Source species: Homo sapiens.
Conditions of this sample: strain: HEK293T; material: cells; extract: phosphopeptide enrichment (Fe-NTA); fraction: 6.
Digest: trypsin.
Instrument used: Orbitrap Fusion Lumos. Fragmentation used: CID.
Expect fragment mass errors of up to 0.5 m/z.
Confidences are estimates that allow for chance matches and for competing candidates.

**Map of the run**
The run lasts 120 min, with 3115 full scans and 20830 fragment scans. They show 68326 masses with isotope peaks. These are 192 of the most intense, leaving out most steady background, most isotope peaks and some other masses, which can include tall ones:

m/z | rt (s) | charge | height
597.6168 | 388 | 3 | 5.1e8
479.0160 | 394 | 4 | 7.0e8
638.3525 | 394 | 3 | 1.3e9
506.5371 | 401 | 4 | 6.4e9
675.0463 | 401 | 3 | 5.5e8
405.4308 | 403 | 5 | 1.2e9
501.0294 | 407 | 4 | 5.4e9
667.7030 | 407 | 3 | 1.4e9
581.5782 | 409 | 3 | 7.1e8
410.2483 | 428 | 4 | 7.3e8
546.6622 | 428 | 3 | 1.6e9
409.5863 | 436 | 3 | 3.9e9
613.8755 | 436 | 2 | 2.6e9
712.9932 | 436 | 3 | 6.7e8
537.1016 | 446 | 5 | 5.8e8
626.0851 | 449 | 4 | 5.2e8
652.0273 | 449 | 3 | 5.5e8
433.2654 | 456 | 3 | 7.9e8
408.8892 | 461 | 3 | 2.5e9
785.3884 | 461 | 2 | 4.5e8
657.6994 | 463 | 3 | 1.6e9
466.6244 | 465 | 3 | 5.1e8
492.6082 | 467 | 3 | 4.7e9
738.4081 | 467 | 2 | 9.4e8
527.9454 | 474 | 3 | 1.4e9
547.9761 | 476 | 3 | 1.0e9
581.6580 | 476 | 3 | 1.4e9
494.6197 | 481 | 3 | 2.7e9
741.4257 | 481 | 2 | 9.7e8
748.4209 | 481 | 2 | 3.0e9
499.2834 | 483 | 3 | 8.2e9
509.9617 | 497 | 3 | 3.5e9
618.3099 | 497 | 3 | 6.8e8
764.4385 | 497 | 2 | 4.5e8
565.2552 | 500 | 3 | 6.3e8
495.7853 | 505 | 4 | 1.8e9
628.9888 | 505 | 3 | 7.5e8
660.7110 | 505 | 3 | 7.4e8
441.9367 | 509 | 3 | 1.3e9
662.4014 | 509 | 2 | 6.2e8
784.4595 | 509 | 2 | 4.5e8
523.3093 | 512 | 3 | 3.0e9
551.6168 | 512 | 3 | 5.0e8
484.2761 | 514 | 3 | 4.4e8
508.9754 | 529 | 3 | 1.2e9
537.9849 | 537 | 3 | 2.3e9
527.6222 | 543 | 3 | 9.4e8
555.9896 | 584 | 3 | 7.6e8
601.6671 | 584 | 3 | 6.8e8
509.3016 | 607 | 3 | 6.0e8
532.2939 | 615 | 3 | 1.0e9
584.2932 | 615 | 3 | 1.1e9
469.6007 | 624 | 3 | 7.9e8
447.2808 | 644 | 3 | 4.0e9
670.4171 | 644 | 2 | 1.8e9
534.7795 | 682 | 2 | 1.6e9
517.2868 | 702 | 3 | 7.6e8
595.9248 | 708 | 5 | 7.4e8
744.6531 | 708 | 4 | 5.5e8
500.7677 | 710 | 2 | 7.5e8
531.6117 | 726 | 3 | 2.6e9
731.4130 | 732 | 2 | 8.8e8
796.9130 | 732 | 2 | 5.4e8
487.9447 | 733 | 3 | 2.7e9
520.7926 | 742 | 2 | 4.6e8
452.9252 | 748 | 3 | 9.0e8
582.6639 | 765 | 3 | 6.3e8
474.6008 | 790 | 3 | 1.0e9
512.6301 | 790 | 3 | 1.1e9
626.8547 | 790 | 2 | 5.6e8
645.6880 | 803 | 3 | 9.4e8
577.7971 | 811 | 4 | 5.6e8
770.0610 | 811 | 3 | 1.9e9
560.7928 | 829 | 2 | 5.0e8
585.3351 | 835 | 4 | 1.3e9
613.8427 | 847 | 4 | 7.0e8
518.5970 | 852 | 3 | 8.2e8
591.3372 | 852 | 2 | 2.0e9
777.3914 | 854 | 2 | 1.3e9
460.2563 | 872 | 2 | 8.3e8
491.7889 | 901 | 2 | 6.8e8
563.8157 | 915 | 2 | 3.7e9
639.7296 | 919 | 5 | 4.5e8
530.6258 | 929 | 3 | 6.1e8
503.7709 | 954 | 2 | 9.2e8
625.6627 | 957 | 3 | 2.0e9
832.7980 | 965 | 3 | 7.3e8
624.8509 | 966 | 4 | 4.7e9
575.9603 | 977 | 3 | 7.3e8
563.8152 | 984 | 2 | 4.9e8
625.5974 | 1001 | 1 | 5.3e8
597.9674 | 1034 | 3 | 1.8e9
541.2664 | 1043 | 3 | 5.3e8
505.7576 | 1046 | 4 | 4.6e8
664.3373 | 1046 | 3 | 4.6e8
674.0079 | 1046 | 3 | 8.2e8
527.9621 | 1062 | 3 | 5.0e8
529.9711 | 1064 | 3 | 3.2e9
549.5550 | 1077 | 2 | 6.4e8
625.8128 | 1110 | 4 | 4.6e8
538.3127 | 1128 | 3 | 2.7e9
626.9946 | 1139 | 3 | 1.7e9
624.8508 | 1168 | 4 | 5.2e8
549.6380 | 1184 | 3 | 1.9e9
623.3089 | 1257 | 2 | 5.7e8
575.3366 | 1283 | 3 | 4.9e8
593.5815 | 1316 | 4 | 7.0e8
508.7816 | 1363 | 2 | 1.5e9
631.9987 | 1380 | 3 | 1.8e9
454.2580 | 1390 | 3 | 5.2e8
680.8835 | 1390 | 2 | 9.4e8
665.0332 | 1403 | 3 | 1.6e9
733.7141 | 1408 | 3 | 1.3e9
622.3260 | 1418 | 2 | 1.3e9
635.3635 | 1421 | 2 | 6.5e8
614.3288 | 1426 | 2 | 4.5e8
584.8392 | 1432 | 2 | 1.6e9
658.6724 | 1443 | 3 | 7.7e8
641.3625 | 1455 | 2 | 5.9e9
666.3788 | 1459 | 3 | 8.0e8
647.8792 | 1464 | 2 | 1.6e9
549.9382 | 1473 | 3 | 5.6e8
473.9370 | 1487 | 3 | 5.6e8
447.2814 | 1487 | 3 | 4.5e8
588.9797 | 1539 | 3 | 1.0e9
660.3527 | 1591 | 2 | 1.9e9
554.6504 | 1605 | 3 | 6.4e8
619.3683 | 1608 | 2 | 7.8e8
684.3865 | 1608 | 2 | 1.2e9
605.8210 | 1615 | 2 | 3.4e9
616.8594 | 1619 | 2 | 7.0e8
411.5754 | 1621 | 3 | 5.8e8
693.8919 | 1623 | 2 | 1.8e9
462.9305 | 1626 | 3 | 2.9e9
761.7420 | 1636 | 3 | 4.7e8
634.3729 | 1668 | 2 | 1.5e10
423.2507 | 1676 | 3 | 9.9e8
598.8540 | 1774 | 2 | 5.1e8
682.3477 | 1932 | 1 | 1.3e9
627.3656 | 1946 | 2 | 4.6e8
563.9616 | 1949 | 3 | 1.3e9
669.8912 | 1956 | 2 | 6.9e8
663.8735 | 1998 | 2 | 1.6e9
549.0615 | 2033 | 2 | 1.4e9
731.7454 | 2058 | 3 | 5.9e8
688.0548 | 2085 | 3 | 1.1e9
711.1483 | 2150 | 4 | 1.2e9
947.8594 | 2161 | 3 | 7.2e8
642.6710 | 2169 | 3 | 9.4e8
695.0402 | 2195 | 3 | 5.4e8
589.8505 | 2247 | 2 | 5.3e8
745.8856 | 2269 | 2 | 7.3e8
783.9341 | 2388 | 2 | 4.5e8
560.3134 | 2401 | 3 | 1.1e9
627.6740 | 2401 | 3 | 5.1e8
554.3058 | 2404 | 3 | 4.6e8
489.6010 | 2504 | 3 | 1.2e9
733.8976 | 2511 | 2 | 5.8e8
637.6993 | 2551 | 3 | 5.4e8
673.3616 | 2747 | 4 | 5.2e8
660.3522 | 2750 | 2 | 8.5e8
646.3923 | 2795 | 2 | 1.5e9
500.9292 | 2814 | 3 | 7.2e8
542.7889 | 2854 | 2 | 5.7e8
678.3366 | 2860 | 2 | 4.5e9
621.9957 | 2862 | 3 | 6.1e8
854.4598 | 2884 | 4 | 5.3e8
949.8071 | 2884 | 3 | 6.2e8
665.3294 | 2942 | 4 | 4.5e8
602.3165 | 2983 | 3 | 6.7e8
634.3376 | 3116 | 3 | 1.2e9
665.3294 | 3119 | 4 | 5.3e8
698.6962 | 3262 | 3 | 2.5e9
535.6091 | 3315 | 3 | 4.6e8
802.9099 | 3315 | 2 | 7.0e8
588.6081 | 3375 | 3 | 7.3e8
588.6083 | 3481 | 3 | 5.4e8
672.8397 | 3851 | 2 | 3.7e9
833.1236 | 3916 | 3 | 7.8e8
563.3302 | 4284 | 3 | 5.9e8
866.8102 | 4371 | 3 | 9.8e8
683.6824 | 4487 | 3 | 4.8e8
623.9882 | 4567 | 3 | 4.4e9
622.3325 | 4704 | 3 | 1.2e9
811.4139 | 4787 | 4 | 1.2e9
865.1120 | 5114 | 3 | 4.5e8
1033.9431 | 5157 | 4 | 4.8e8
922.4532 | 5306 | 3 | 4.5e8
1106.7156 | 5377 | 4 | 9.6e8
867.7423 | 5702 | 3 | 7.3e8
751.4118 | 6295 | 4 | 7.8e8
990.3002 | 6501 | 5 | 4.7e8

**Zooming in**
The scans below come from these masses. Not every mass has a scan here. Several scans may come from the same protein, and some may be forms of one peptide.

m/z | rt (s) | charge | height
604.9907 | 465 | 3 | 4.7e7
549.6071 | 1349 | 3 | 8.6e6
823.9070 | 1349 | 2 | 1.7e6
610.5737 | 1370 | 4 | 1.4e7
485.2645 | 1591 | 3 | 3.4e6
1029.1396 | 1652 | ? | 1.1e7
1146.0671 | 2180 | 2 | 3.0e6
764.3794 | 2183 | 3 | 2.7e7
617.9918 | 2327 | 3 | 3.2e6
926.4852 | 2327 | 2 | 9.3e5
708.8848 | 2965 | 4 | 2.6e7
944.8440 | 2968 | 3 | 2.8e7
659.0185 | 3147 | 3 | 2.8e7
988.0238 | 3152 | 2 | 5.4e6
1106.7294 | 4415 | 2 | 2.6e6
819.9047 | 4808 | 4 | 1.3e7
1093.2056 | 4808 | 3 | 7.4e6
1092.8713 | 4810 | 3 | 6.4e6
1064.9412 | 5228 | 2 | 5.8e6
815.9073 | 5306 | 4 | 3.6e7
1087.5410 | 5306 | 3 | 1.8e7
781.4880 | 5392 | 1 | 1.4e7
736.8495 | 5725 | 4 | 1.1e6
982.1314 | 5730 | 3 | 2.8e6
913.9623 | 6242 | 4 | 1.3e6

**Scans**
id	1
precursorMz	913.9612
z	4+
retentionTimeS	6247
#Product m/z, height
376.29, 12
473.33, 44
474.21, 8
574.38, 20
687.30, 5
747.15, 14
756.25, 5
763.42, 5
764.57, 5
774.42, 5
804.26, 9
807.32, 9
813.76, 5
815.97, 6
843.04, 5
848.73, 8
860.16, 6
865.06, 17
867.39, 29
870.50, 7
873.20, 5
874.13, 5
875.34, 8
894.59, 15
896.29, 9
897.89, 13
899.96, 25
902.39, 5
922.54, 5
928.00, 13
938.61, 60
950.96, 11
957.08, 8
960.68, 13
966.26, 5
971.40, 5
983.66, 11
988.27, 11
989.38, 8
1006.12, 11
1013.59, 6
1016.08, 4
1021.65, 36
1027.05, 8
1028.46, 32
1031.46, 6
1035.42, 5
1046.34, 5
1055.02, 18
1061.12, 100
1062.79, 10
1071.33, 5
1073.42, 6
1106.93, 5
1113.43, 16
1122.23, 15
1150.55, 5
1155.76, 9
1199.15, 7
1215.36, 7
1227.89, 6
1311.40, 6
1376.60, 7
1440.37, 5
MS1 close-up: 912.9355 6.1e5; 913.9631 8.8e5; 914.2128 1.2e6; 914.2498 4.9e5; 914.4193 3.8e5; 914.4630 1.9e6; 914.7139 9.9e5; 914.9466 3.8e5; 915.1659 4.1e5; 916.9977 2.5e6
Best hit: [+229.1629]-SVDFEMPPPS[+79.9663]PPLNLHELSGPAEGASLTPK[+229.1629]
Conf.: probable, 85%
What each peak is:
mz,ion
376.29,y1
473.33,y2
474.21,y2+i
574.38,y3
774.42,y5
807.32,b5
938.61,b6
957.08,b15-H2O(2+)
1013.59,y8-H2O
1031.46,y8
1035.42,b7
1150.55,b19-H3PO4(2+)
1155.76,b18(2+)
1199.15,b19(2+)
1440.37,b25(2+)

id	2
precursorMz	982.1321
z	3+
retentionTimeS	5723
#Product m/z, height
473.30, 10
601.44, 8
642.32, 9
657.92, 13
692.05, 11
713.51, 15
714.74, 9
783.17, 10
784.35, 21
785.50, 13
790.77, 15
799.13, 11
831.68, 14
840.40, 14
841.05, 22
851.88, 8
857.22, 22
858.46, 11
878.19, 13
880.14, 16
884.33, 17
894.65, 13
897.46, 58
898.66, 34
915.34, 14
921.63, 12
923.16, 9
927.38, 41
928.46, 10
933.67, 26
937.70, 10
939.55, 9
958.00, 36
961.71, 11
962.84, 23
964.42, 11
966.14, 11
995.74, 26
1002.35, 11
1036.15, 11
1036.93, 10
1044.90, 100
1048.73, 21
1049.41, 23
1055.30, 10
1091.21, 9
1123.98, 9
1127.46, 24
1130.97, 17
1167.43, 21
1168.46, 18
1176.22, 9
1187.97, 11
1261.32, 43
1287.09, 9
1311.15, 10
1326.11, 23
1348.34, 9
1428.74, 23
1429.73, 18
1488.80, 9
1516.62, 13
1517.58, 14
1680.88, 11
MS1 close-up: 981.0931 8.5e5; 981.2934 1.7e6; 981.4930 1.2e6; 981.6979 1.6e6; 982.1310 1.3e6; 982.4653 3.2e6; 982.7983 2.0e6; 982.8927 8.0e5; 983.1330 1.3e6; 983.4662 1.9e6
Best hit: [+229.1629]-IVTVAAISQDSNPAT[+79.9663]PNVSTNMEEF
Conf.: probable, 90%
What each peak is:
mz,ion
642.32,b4
713.51,b5
784.35,b6
785.50,b6+i
799.13,b14(2+)
840.40,b15-H3PO4(2+)
857.22,y7
897.46,b7
995.74,b18-H3PO4(2+)
1044.90,b18(2+)
1167.43,y10
1168.46,y10+i
1261.32,b22(2+)
1348.34,y11
1428.74,b12
1429.73,b12+i
1516.62,y13
1517.58,y13+i

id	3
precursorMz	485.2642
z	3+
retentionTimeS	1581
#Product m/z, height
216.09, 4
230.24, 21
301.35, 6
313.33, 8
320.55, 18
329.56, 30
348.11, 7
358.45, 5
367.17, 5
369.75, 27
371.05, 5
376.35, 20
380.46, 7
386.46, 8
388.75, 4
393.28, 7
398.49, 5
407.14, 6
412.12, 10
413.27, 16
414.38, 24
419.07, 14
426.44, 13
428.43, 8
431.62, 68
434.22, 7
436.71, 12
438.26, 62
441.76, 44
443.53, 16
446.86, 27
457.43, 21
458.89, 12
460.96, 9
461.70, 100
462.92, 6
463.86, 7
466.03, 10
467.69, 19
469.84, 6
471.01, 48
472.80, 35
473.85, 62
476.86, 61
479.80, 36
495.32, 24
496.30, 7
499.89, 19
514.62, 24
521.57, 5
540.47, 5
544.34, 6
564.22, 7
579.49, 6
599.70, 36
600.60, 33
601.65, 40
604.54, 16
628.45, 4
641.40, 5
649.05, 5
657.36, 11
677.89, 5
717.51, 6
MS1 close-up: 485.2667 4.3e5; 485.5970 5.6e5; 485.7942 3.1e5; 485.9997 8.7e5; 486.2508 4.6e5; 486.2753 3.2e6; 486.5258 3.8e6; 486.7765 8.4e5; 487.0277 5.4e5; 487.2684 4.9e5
Best hit: no confident match

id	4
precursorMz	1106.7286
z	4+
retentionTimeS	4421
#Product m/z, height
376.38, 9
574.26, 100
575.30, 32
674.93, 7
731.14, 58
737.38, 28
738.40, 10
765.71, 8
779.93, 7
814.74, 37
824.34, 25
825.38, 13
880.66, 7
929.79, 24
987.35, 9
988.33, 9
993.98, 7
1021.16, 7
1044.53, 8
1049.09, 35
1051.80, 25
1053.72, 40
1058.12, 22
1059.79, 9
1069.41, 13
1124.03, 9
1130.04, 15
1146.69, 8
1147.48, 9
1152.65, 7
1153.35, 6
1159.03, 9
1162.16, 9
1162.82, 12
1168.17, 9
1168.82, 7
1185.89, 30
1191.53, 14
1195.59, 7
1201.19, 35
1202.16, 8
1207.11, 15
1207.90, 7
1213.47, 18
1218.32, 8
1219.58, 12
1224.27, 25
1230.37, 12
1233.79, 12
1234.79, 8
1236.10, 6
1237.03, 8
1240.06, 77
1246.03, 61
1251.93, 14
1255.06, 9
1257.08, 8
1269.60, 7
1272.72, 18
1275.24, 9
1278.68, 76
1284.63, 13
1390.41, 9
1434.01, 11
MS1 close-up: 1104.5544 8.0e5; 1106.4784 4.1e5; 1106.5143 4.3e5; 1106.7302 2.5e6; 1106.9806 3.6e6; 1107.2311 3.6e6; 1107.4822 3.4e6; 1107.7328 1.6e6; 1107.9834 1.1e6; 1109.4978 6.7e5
Best hit: [+229.1629]-K[+229.1629]AEMGRFS[+79.9663]ISPDEDSSS[+79.9663]YSSNS[+79.9663]DFNYSYPTK[+229.1629]
Conf.: unlikely, 15%
Close rivals: [+229.1629]-K[+229.1629]AEMGRFS[+79.9663]ISPDEDSSSYS[+79.9663]SNS[+79.9663]DFNYSYPTK[+229.1629] - unlikely, 15%; [+229.1629]-K[+229.1629]AEMGRFS[+79.9663]ISPDEDSS[+79.9663]SYSSNS[+79.9663]DFNYSYPTK[+229.1629] - unlikely, 10%; [+229.1629]-K[+229.1629]AEMGRFS[+79.9663]ISPDEDSSSYSS[+79.9663]NS[+79.9663]DFNYSYPTK[+229.1629] - unlikely, 10%
The site of the modification is ambiguous.
What each peak is, assuming the first:
mz,ion
376.38,y1
574.26,y3
575.30,y3+i
731.14,b9-H3PO4(2+)
737.38,y4
738.40,y4+i
765.71,y10(2+)
779.93,b9(2+)
824.34,y5
825.38,y5+i
880.66,b12-H3PO4(2+)
929.79,b12(2+)
987.35,y6
993.98,b13(2+)
1021.16,b22(3+)
1051.80,b14(2+)
1069.41,y16-H3PO4(2+)
1146.69,b25(3+)
1162.16,y17(2+)
1201.19,b26(3+)
1219.58,y18(2+)
1278.68,b7
1390.41,b20(2+) or y21(2+)
1434.01,y22(2+)

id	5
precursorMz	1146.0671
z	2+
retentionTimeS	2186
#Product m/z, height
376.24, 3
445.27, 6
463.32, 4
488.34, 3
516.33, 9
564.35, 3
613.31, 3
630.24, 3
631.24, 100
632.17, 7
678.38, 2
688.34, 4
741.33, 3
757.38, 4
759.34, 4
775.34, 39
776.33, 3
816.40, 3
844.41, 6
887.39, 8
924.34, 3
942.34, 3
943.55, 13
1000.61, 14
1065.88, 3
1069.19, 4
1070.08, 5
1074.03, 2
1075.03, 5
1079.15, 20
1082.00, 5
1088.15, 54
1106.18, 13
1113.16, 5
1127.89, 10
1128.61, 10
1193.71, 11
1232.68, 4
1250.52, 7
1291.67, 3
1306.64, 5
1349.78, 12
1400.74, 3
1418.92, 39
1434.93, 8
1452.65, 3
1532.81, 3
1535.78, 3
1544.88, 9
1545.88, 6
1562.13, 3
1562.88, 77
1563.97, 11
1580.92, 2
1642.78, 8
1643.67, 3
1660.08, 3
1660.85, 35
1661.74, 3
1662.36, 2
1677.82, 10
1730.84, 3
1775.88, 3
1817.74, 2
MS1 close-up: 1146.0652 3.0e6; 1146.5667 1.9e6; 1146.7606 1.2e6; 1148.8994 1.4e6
Best hit: [+229.1629]-SQAN[+0.9840]GAGALSYVS[+79.9663]PNTSK[+229.1629]
Conf.: probable, 90%
What each peak is:
mz,ion
376.24,y1
463.32,y2
488.34,a3
516.33,b3
564.35,y3
613.31,b4-H2O
631.24,b4
632.17,b4+i
678.38,y4
688.34,b5
741.33,b6-H2O
757.38,y5-H2O
759.34,b6
775.34,y5
776.33,y5+i
816.40,b7
844.41,y6-H3PO4
887.39,b8
942.34,y6
943.55,y7-H3PO4
1000.61,b9
1193.71,y9-H3PO4
1232.68,b11-H2O
1250.52,b11
1291.67,y9
1306.64,y10-H3PO4
1349.78,b12
1418.92,b13-H3PO4
1434.93,y12-H3PO4
1532.81,y12
1562.88,y14-H3PO4
1563.97,y14-H3PO4+i
1642.78,y14-H2O
1643.67,y14-H2O+i
1660.85,y14
1661.74,y14+i
1677.82,y15-H3PO4
1730.84,b16-H3PO4
1775.88,y15
1817.74,b17-H3PO4

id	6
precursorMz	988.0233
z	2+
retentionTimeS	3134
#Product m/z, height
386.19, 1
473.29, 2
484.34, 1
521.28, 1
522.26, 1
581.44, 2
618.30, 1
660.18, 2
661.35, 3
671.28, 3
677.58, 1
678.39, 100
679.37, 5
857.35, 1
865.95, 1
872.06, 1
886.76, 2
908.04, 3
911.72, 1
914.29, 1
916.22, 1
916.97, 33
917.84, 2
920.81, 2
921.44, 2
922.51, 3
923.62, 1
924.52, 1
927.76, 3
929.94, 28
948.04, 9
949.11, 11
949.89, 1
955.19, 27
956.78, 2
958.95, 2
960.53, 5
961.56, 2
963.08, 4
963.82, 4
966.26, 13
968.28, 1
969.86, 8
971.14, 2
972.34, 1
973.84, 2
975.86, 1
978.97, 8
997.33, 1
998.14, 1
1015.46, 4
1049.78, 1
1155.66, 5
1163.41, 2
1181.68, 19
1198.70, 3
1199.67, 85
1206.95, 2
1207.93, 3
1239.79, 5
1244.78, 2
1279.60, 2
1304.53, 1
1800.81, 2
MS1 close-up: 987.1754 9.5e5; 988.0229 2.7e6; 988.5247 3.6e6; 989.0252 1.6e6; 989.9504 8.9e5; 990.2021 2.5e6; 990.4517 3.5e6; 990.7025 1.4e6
Best hit: [+229.1629]-PTGSVGSTVTT[+79.9663]PPPLVR
Conf.: likely, 80%
Close rivals: [+229.1629]-PTGSVGSTVT[+79.9663]TPPPLVR - unlikely, 10%
The site of the modification is ambiguous.
What each peak is, assuming the first:
mz,ion
484.34,y4
661.35,y6-NH3
671.28,b5
678.39,y6
679.37,y6+i
960.53,y8
978.97,precursor-H2O(2+)
1015.46,b9
1199.67,b11-H3PO4

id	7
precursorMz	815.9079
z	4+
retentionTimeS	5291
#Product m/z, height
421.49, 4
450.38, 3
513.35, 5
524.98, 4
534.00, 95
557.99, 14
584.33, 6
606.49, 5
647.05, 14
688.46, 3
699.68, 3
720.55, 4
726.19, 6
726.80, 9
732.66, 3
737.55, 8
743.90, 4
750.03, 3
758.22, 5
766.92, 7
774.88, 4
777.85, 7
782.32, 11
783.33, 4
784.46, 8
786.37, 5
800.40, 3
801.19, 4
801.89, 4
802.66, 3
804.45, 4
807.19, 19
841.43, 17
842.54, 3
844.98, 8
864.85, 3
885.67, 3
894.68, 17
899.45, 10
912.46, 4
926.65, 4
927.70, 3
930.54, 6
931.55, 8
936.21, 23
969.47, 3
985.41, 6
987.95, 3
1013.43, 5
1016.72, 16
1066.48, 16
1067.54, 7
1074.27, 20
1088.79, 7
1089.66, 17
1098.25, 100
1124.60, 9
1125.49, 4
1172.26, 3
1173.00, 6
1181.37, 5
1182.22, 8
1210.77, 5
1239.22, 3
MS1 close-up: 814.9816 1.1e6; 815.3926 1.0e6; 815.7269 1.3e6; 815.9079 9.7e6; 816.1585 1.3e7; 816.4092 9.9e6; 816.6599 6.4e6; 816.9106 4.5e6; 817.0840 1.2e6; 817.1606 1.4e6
Best hit: [+229.1629]-GLLASDLNTDGDMRVT[+79.9663]PEPGAGPTQGLLR
Conf.: confident, 99%
What each peak is:
mz,ion
513.35,b3
534.00,y11(2+)
557.99,b9(2+)
584.33,b4
647.05,y13(2+)
688.46,y14-H3PO4(2+)
784.46,y7
786.37,b6
841.43,y8
842.54,y8+i
844.98,b14(2+)
864.85,y16(2+)
894.68,b15(2+)
899.45,b7
912.46,y9
930.54,y17(2+)
936.21,b16-H3PO4(2+)
969.47,y10
987.95,y18(2+)
1013.43,b8
1016.72,y19(2+)
1066.48,y11
1067.54,y11+i
1074.27,y20(2+)
1098.25,b18(2+)
1124.60,y21(2+)

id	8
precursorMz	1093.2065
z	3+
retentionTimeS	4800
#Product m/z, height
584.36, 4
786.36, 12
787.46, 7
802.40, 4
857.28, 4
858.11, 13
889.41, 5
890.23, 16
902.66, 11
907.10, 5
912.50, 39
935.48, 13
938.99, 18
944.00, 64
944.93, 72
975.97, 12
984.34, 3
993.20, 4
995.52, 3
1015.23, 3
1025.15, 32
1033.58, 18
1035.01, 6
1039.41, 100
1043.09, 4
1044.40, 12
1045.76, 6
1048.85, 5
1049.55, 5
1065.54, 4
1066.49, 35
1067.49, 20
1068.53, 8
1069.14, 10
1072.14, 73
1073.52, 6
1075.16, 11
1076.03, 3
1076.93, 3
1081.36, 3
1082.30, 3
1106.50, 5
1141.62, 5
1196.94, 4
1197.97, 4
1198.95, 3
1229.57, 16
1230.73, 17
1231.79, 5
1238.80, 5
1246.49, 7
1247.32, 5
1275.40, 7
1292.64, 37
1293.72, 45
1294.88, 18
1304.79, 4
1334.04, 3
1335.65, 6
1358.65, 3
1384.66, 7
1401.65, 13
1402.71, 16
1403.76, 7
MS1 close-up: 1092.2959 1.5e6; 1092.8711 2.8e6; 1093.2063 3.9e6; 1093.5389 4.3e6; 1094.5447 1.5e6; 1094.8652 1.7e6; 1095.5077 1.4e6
Against scan 7, the neutral mass is about 17.00 Da heavier. The peaks in common include scan 7's b4 and b6. Moved by the same mass, divided by the ion's charge: that scan's y17(2+) to 938.99, y19(2+) to 1025.15.
Best hit: [+229.1629]-GLLASDLNTDGDM[+15.9949]RVT[+79.9663]PEPGAGPTQ[+0.9840]GLLR
Conf.: possible, 55%
Close rivals: [+229.1629]-GLLASDLNTDGDM[+15.9949]RVT[+79.9663]PEPGAGPTQGLLR selected as M+1 - unlikely, 35%
A deamidated peptide is hard to tell from a heavier isotope of the unmodified one.
What each peak is, assuming the first:
mz,ion
584.36,b4
786.36,b6
902.66,b15(2+)
938.99,y17(2+)
944.00,b16-H3PO4(2+)
975.97,y19-H3PO4(2+)
995.52,b8-H2O
1025.15,y19(2+)
1033.58,y20-H3PO4(2+)
1049.55,y11-H2O
1067.49,y11
1068.53,y11+i
1229.57,b10
1293.72,y13
1294.88,y13+i
1334.04,y26-H3PO4(2+)
1384.66,b12-NH3
1401.65,b12

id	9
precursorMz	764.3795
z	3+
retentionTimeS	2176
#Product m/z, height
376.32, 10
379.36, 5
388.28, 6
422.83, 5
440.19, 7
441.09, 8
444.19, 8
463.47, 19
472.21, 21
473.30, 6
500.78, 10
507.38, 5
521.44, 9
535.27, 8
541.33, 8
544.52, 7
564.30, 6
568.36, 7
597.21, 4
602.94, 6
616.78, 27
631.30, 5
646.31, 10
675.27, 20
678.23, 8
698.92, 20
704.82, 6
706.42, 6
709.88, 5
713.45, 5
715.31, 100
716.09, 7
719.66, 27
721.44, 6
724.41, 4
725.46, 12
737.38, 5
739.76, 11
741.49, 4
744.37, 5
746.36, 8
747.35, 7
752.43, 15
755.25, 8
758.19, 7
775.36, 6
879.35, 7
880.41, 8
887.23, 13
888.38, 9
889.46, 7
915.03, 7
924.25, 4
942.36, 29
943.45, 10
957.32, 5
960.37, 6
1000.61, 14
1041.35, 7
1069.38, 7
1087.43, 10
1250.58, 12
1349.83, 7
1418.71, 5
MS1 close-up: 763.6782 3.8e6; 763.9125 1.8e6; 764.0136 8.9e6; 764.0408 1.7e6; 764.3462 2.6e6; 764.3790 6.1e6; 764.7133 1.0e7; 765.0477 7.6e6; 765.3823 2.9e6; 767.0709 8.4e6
The same neutral mass as scan 5, in a different charge state and at about the same time. The peaks in common include that scan's b11, b12, y1, y2, y3, y4, y5 and y6.
Best hit: [+229.1629]-SQAN[+0.9840]GAGALSYVS[+79.9663]PNTSK[+229.1629]
Conf.: probable, 85%
What each peak is:
mz,ion
376.32,y1
388.28,y5(2+)
422.83,y6-H3PO4(2+)
444.19,b8(2+)
463.47,y2
472.21,y7-H3PO4(2+) or y6(2+)
500.78,b9(2+)
521.44,y7(2+)
564.30,y3
597.21,y9-H3PO4(2+)
602.94,y8(2+)
616.78,b11-H2O(2+)
631.30,b4
646.31,y9(2+)
675.27,b12(2+)
678.23,y4
709.88,b13-H3PO4(2+)
775.36,y5
887.23,b8
942.36,y6
1000.61,b9
1041.35,y7
1087.43,b10
1250.58,b11
1349.83,b12
1418.71,b13-H3PO4

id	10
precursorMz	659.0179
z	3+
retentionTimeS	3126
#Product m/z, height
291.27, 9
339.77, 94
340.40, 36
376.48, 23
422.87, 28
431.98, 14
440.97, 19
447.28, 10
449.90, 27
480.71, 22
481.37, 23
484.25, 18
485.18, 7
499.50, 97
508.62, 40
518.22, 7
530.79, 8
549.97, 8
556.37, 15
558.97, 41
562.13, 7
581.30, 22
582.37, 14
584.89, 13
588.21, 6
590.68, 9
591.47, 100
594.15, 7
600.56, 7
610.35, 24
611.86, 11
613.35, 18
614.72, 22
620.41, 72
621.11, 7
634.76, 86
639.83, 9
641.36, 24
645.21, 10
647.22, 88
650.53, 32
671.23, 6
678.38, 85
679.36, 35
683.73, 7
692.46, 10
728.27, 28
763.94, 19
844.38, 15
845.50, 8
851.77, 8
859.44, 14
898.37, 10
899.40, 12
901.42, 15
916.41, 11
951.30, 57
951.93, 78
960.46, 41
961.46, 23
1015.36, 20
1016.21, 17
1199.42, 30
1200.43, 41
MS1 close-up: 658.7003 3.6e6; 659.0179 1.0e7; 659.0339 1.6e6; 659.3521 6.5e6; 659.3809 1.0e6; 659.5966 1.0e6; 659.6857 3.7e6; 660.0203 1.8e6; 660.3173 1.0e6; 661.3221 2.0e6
Best hit: [+229.1629]-PTGSVGSTVTT[+79.9663]PPPLVR
Conf.: probable, 95%
What each peak is:
mz,ion
291.27,y5(2+)
339.77,y6(2+)
431.98,y8-H3PO4(2+)
449.90,b8-H2O(2+)
480.71,y8(2+)
484.25,y4
499.50,b9-H2O(2+)
508.62,b9(2+)
549.97,b10-H2O(2+)
558.97,b10(2+)
581.30,y5
600.56,b11-H3PO4(2+)
671.23,b5
678.38,y6
679.36,y6+i
728.27,b6
851.77,b15(2+) or b16-H3PO4(2+)
859.44,y7
901.42,b16(2+)
916.41,b8
960.46,y8
961.46,y8+i
1015.36,b9

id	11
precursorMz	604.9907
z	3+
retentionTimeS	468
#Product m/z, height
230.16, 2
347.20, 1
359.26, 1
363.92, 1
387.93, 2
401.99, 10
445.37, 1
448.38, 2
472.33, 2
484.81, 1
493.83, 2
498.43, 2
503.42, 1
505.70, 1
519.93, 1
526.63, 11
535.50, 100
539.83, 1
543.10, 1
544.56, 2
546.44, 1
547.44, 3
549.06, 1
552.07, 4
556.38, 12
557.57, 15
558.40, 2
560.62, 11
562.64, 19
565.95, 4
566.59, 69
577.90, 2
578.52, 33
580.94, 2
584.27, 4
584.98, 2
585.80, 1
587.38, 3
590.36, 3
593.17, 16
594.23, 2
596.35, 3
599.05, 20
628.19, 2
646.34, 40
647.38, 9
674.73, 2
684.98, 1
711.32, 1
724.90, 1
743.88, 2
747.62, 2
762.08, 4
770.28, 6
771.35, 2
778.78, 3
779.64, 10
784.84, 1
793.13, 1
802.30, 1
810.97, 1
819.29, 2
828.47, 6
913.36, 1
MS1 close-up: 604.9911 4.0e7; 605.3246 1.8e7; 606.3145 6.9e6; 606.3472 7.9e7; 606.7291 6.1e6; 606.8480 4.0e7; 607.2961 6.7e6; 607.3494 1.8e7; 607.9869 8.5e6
Best hit: [+229.1629]-TNK[+229.1629]PST[+79.9663]PTTATR
Conf.: possible, 55%
Close rivals: [+229.1629]-TNK[+229.1629]PS[+79.9663]TPTTATR - possible, 40%
The site of the modification is ambiguous.
What each peak is, assuming the first:
mz,ion
401.99,b3(2+)
535.50,b6-H3PO4(2+)
599.05,precursor-H2O(3+)
646.34,y6
647.38,y6+i

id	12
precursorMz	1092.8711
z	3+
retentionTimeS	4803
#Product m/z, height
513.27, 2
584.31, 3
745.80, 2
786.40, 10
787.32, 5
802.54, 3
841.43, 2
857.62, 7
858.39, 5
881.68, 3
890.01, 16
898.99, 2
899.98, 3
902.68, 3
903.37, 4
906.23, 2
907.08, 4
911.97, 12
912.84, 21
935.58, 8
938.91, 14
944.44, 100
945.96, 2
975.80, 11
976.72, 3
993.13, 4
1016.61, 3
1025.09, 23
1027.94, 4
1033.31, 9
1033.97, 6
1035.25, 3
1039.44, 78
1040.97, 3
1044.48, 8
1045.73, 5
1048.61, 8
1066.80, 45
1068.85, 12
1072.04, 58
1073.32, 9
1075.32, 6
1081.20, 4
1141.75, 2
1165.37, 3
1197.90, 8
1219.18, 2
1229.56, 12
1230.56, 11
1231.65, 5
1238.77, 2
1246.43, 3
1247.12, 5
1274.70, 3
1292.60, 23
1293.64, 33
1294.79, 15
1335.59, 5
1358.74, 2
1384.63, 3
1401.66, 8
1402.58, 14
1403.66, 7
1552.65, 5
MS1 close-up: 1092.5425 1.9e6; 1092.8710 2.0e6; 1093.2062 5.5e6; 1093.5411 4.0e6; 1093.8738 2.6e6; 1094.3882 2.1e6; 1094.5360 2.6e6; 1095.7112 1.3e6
Against scan 7, this peptide measures about 15.99 Da heavier. Recurring here: that scan's b3, b4, b6, y8 and y11. Moved by the same mass, divided by the ion's charge: scan 7's b15(2+) to 902.68, y17(2+) to 938.91.
Best hit: [+229.1629]-GLLASDLNTDGDM[+15.9949]RVT[+79.9663]PEPGAGPTQGLLR
Conf.: probable, 90%
What each peak is:
mz,ion
513.27,b3
584.31,b4
786.40,b6
787.32,b6+i
841.43,y8
902.68,b15(2+)
938.91,y17(2+)
944.44,b16-H3PO4(2+)
975.80,y19-H3PO4(2+)
1033.31,y20-H3PO4(2+) or b17-NH3(2+)
1048.61,y11-H2O
1066.80,y11
1073.32,y20-H2O(2+) or y20-NH3(2+)
1197.90,b22-H3PO4(2+)
1229.56,b10
1230.56,b10+i
1274.70,y13-H2O
1292.60,y13
1384.63,b12-NH3
1401.66,b12

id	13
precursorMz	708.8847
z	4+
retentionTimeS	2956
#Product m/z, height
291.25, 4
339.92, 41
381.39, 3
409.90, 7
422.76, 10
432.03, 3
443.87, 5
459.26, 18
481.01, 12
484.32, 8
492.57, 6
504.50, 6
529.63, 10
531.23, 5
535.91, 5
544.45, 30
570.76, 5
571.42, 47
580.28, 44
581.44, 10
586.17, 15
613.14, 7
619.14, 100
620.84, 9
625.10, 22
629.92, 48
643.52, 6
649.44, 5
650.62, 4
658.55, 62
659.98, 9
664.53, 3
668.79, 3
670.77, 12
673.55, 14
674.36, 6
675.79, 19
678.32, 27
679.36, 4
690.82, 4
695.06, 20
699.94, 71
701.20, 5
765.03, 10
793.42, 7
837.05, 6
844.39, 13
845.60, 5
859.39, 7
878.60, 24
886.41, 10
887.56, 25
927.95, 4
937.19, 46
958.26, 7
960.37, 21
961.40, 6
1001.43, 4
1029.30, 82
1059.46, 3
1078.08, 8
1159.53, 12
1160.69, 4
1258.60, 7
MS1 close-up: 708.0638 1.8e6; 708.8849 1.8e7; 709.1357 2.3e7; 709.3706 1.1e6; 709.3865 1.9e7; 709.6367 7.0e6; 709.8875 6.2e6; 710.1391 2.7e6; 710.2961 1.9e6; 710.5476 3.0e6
Relative to scan 10, the neutral mass is about 857.48 Da heavier. The peaks in common include scan 10's y4, y5(2+), y6, y6(2+), y7 and y8. Shifted by that mass, divided by the ion's charge: that scan's b9(2+) to 937.19 (b15(2+) here).
Best hit: [+229.1629]-EATAQK[+229.1629]PTGSVGSTVTT[+79.9663]PPPLVR
Conf.: probable, 95%
What each peak is:
mz,ion
291.25,y5(2+)
339.92,y6(2+)
381.39,y7-H3PO4(2+)
481.01,y8(2+) or y9-H3PO4(2+)
484.32,y4
531.23,b3
544.45,b6(2+)
678.32,y6
679.36,y6+i
765.03,b11(2+)
793.42,b12(2+)
837.05,b13(2+)
859.39,y7
878.60,b14-H2O(2+)
887.56,b14(2+)
927.95,b15-H2O(2+)
937.19,b15(2+)
960.37,y8
1029.30,b17-H3PO4(2+)
1059.46,y9

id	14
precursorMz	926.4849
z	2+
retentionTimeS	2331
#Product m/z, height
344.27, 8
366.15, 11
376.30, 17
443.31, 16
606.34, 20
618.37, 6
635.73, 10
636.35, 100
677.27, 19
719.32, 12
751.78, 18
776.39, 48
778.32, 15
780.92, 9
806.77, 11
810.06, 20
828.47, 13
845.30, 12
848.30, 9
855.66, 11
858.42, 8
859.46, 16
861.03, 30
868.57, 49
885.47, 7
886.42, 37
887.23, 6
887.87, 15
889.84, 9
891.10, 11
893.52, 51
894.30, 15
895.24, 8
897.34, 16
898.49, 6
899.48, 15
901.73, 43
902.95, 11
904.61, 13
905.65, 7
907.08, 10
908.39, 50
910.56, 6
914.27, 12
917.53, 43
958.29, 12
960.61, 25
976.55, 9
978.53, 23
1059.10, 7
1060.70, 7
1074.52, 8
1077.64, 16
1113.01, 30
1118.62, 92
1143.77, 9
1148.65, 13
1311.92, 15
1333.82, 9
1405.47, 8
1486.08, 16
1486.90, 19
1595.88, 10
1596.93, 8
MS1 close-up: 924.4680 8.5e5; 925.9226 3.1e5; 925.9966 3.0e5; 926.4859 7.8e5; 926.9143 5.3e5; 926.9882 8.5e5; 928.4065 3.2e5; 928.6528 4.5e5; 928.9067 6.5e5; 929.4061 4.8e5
Best hit: [+229.1629]-NVYATTVGT[+79.9663]PYK[+229.1629]
Conf.: confident, 98%
What each peak is:
mz,ion
344.27,b1
376.30,y1
443.31,b2
606.34,b3
618.37,y3-H2O
636.35,y3
677.27,b4
719.32,y4-H3PO4
776.39,y5-H3PO4
778.32,b5
917.53,precursor-H2O(2+)
960.61,b7-H2O
976.55,y7-H3PO4
978.53,b7
1074.52,y7
1077.64,y8-H3PO4
1118.62,b9-H3PO4
1148.65,y9-H3PO4

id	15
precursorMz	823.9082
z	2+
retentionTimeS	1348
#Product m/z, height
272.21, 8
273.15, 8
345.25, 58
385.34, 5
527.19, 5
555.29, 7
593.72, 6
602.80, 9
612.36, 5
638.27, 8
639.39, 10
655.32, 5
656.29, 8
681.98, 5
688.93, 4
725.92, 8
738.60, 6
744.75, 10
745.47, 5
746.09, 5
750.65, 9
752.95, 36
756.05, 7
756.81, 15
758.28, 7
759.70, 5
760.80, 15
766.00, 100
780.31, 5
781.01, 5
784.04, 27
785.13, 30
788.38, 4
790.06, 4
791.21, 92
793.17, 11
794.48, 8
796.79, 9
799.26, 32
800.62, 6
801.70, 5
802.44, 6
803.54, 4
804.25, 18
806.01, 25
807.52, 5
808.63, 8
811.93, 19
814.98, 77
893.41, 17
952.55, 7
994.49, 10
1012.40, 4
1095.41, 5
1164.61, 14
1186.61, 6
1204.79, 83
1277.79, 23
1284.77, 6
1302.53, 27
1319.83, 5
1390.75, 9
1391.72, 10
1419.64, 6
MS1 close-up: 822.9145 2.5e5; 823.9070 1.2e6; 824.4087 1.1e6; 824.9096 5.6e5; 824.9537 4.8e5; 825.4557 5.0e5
Best hit: [+229.1629]-DPLTHTSNS[+79.9663]LPR
Conf.: likely, 80%
Close rivals: [+229.1629]-DPLTHTS[+79.9663]NSLPR - unlikely, 15%
The site of the modification is ambiguous.
What each peak is, assuming the first:
mz,ion
272.21,y2
345.25,b1
385.34,y3
527.19,a3
555.29,b3
602.80,y11-H3PO4(2+)
638.27,b4-H2O
639.39,b10-H3PO4(2+)
655.32,y6-H3PO4
656.29,b4
752.95,y6
793.17,b5
814.98,precursor-H2O(2+)
893.41,y8-H3PO4
994.49,y9-H3PO4
1095.41,b8
1164.61,b9-H3PO4
1302.53,y11

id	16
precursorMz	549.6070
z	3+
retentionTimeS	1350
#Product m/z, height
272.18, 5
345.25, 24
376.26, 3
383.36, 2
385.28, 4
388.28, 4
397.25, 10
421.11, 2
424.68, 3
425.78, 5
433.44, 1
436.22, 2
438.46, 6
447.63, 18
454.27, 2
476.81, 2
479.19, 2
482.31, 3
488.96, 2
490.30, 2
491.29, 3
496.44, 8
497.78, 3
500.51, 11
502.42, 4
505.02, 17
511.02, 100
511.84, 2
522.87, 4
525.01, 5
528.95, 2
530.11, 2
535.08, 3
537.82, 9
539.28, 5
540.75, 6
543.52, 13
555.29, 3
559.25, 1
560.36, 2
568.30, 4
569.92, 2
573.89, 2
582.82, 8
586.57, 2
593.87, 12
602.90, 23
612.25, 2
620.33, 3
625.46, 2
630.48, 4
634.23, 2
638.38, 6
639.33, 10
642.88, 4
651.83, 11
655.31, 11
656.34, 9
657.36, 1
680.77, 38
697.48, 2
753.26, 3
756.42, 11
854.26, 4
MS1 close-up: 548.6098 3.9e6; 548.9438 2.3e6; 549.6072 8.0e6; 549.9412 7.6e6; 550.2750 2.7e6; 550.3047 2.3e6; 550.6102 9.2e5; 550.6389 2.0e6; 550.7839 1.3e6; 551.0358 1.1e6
Best hit: [+229.1629]-DPLTHTSNS[+79.9663]LPR
Conf.: possible, 50%
Close rivals: [+229.1629]-DPLTHTS[+79.9663]NSLPR - possible, 45%
The site of the modification is ambiguous.
What each peak is, assuming the first:
mz,ion
272.18,y2
345.25,b1
385.28,y3
397.25,b5(2+)
447.63,b6(2+) or y8-H3PO4(2+)
454.27,y4-H3PO4
491.29,b7(2+)
496.44,y8(2+)
497.78,y9-H3PO4(2+)
537.82,y9-H2O(2+)
555.29,b3
568.30,y5-H3PO4
582.82,b9-H3PO4(2+)
602.90,y11-H3PO4(2+)
638.38,b4-H2O
639.33,b10-H3PO4(2+)
651.83,y11(2+)
655.31,y6-H3PO4
753.26,y6
756.42,y7-H3PO4
854.26,y7

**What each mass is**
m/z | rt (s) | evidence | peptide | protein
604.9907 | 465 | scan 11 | [+229.1629]-TNK[+229.1629]PST[+79.9663]PTTATR (site uncertain) | SPAST
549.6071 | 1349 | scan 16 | [+229.1629]-DPLTHTSNS[+79.9663]LPR (site uncertain) | SPAST
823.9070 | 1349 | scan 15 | [+229.1629]-DPLTHTSNS[+79.9663]LPR (site uncertain) | SPAST
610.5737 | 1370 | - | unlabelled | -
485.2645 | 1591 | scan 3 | unlabelled | -
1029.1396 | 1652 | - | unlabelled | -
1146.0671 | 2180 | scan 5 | [+229.1629]-SQAN[+0.9840]GAGALSYVS[+79.9663]PNTSK[+229.1629] | PARN
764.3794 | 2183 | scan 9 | [+229.1629]-SQAN[+0.9840]GAGALSYVS[+79.9663]PNTSK[+229.1629] | PARN
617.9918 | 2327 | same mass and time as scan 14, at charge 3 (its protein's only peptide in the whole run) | [+229.1629]-NVYATTVGT[+79.9663]PYK[+229.1629] | GOLGA4 (rests on one peptide)
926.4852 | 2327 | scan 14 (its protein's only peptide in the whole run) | [+229.1629]-NVYATTVGT[+79.9663]PYK[+229.1629] | GOLGA4 (rests on one peptide)
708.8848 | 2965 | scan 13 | [+229.1629]-EATAQK[+229.1629]PTGSVGSTVTT[+79.9663]PPPLVR | GATAD2A
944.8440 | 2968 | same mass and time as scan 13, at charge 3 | [+229.1629]-EATAQK[+229.1629]PTGSVGSTVTT[+79.9663]PPPLVR | GATAD2A
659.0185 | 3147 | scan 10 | [+229.1629]-PTGSVGSTVTT[+79.9663]PPPLVR | GATAD2A
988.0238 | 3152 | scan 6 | [+229.1629]-PTGSVGSTVTT[+79.9663]PPPLVR (site uncertain) | GATAD2A
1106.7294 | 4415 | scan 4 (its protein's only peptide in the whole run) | [+229.1629]-K[+229.1629]AEMGRFS[+79.9663]ISPDEDSSS[+79.9663]YSSNS[+79.9663]DFNYSYPTK[+229.1629] (only a guess) | SLC38A2, if the peptide is right (rests on one peptide)
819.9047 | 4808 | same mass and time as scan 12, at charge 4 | [+229.1629]-GLLASDLNTDGDM[+15.9949]RVT[+79.9663]PEPGAGPTQGLLR | GATAD2A
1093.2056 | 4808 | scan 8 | [+229.1629]-GLLASDLNTDGDM[+15.9949]RVT[+79.9663]PEPGAGPTQ[+0.9840]GLLR (uncertain) | GATAD2A
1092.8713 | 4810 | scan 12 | [+229.1629]-GLLASDLNTDGDM[+15.9949]RVT[+79.9663]PEPGAGPTQGLLR | GATAD2A
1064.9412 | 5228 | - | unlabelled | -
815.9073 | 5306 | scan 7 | [+229.1629]-GLLASDLNTDGDMRVT[+79.9663]PEPGAGPTQGLLR | GATAD2A
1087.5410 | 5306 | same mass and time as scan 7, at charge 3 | [+229.1629]-GLLASDLNTDGDMRVT[+79.9663]PEPGAGPTQGLLR | GATAD2A
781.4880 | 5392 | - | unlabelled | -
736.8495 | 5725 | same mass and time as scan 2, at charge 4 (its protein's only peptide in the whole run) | [+229.1629]-IVTVAAISQDSNPAT[+79.9663]PNVSTNMEEF | SP4 (rests on one peptide)
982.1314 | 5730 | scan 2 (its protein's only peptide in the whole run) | [+229.1629]-IVTVAAISQDSNPAT[+79.9663]PNVSTNMEEF | SP4 (rests on one peptide)
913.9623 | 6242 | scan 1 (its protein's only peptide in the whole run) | [+229.1629]-SVDFEMPPPS[+79.9663]PPLNLHELSGPAEGASLTPK[+229.1629] | SRCIN1 (rests on one peptide)

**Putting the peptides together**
- Scans 6, 7, 8, 10, 12 and 13: 3 peptides of Transcriptional repressor p66-alpha (GATAD2A, Q86YP4). These scans cover residues 34-62 and 173-195 of its 633 residues.
- Scans 11, 15 and 16: 2 peptides of Spastin (SPAST, Q9UBP0). These scans cover residues 237-248 and 298-309 of its 616 residues.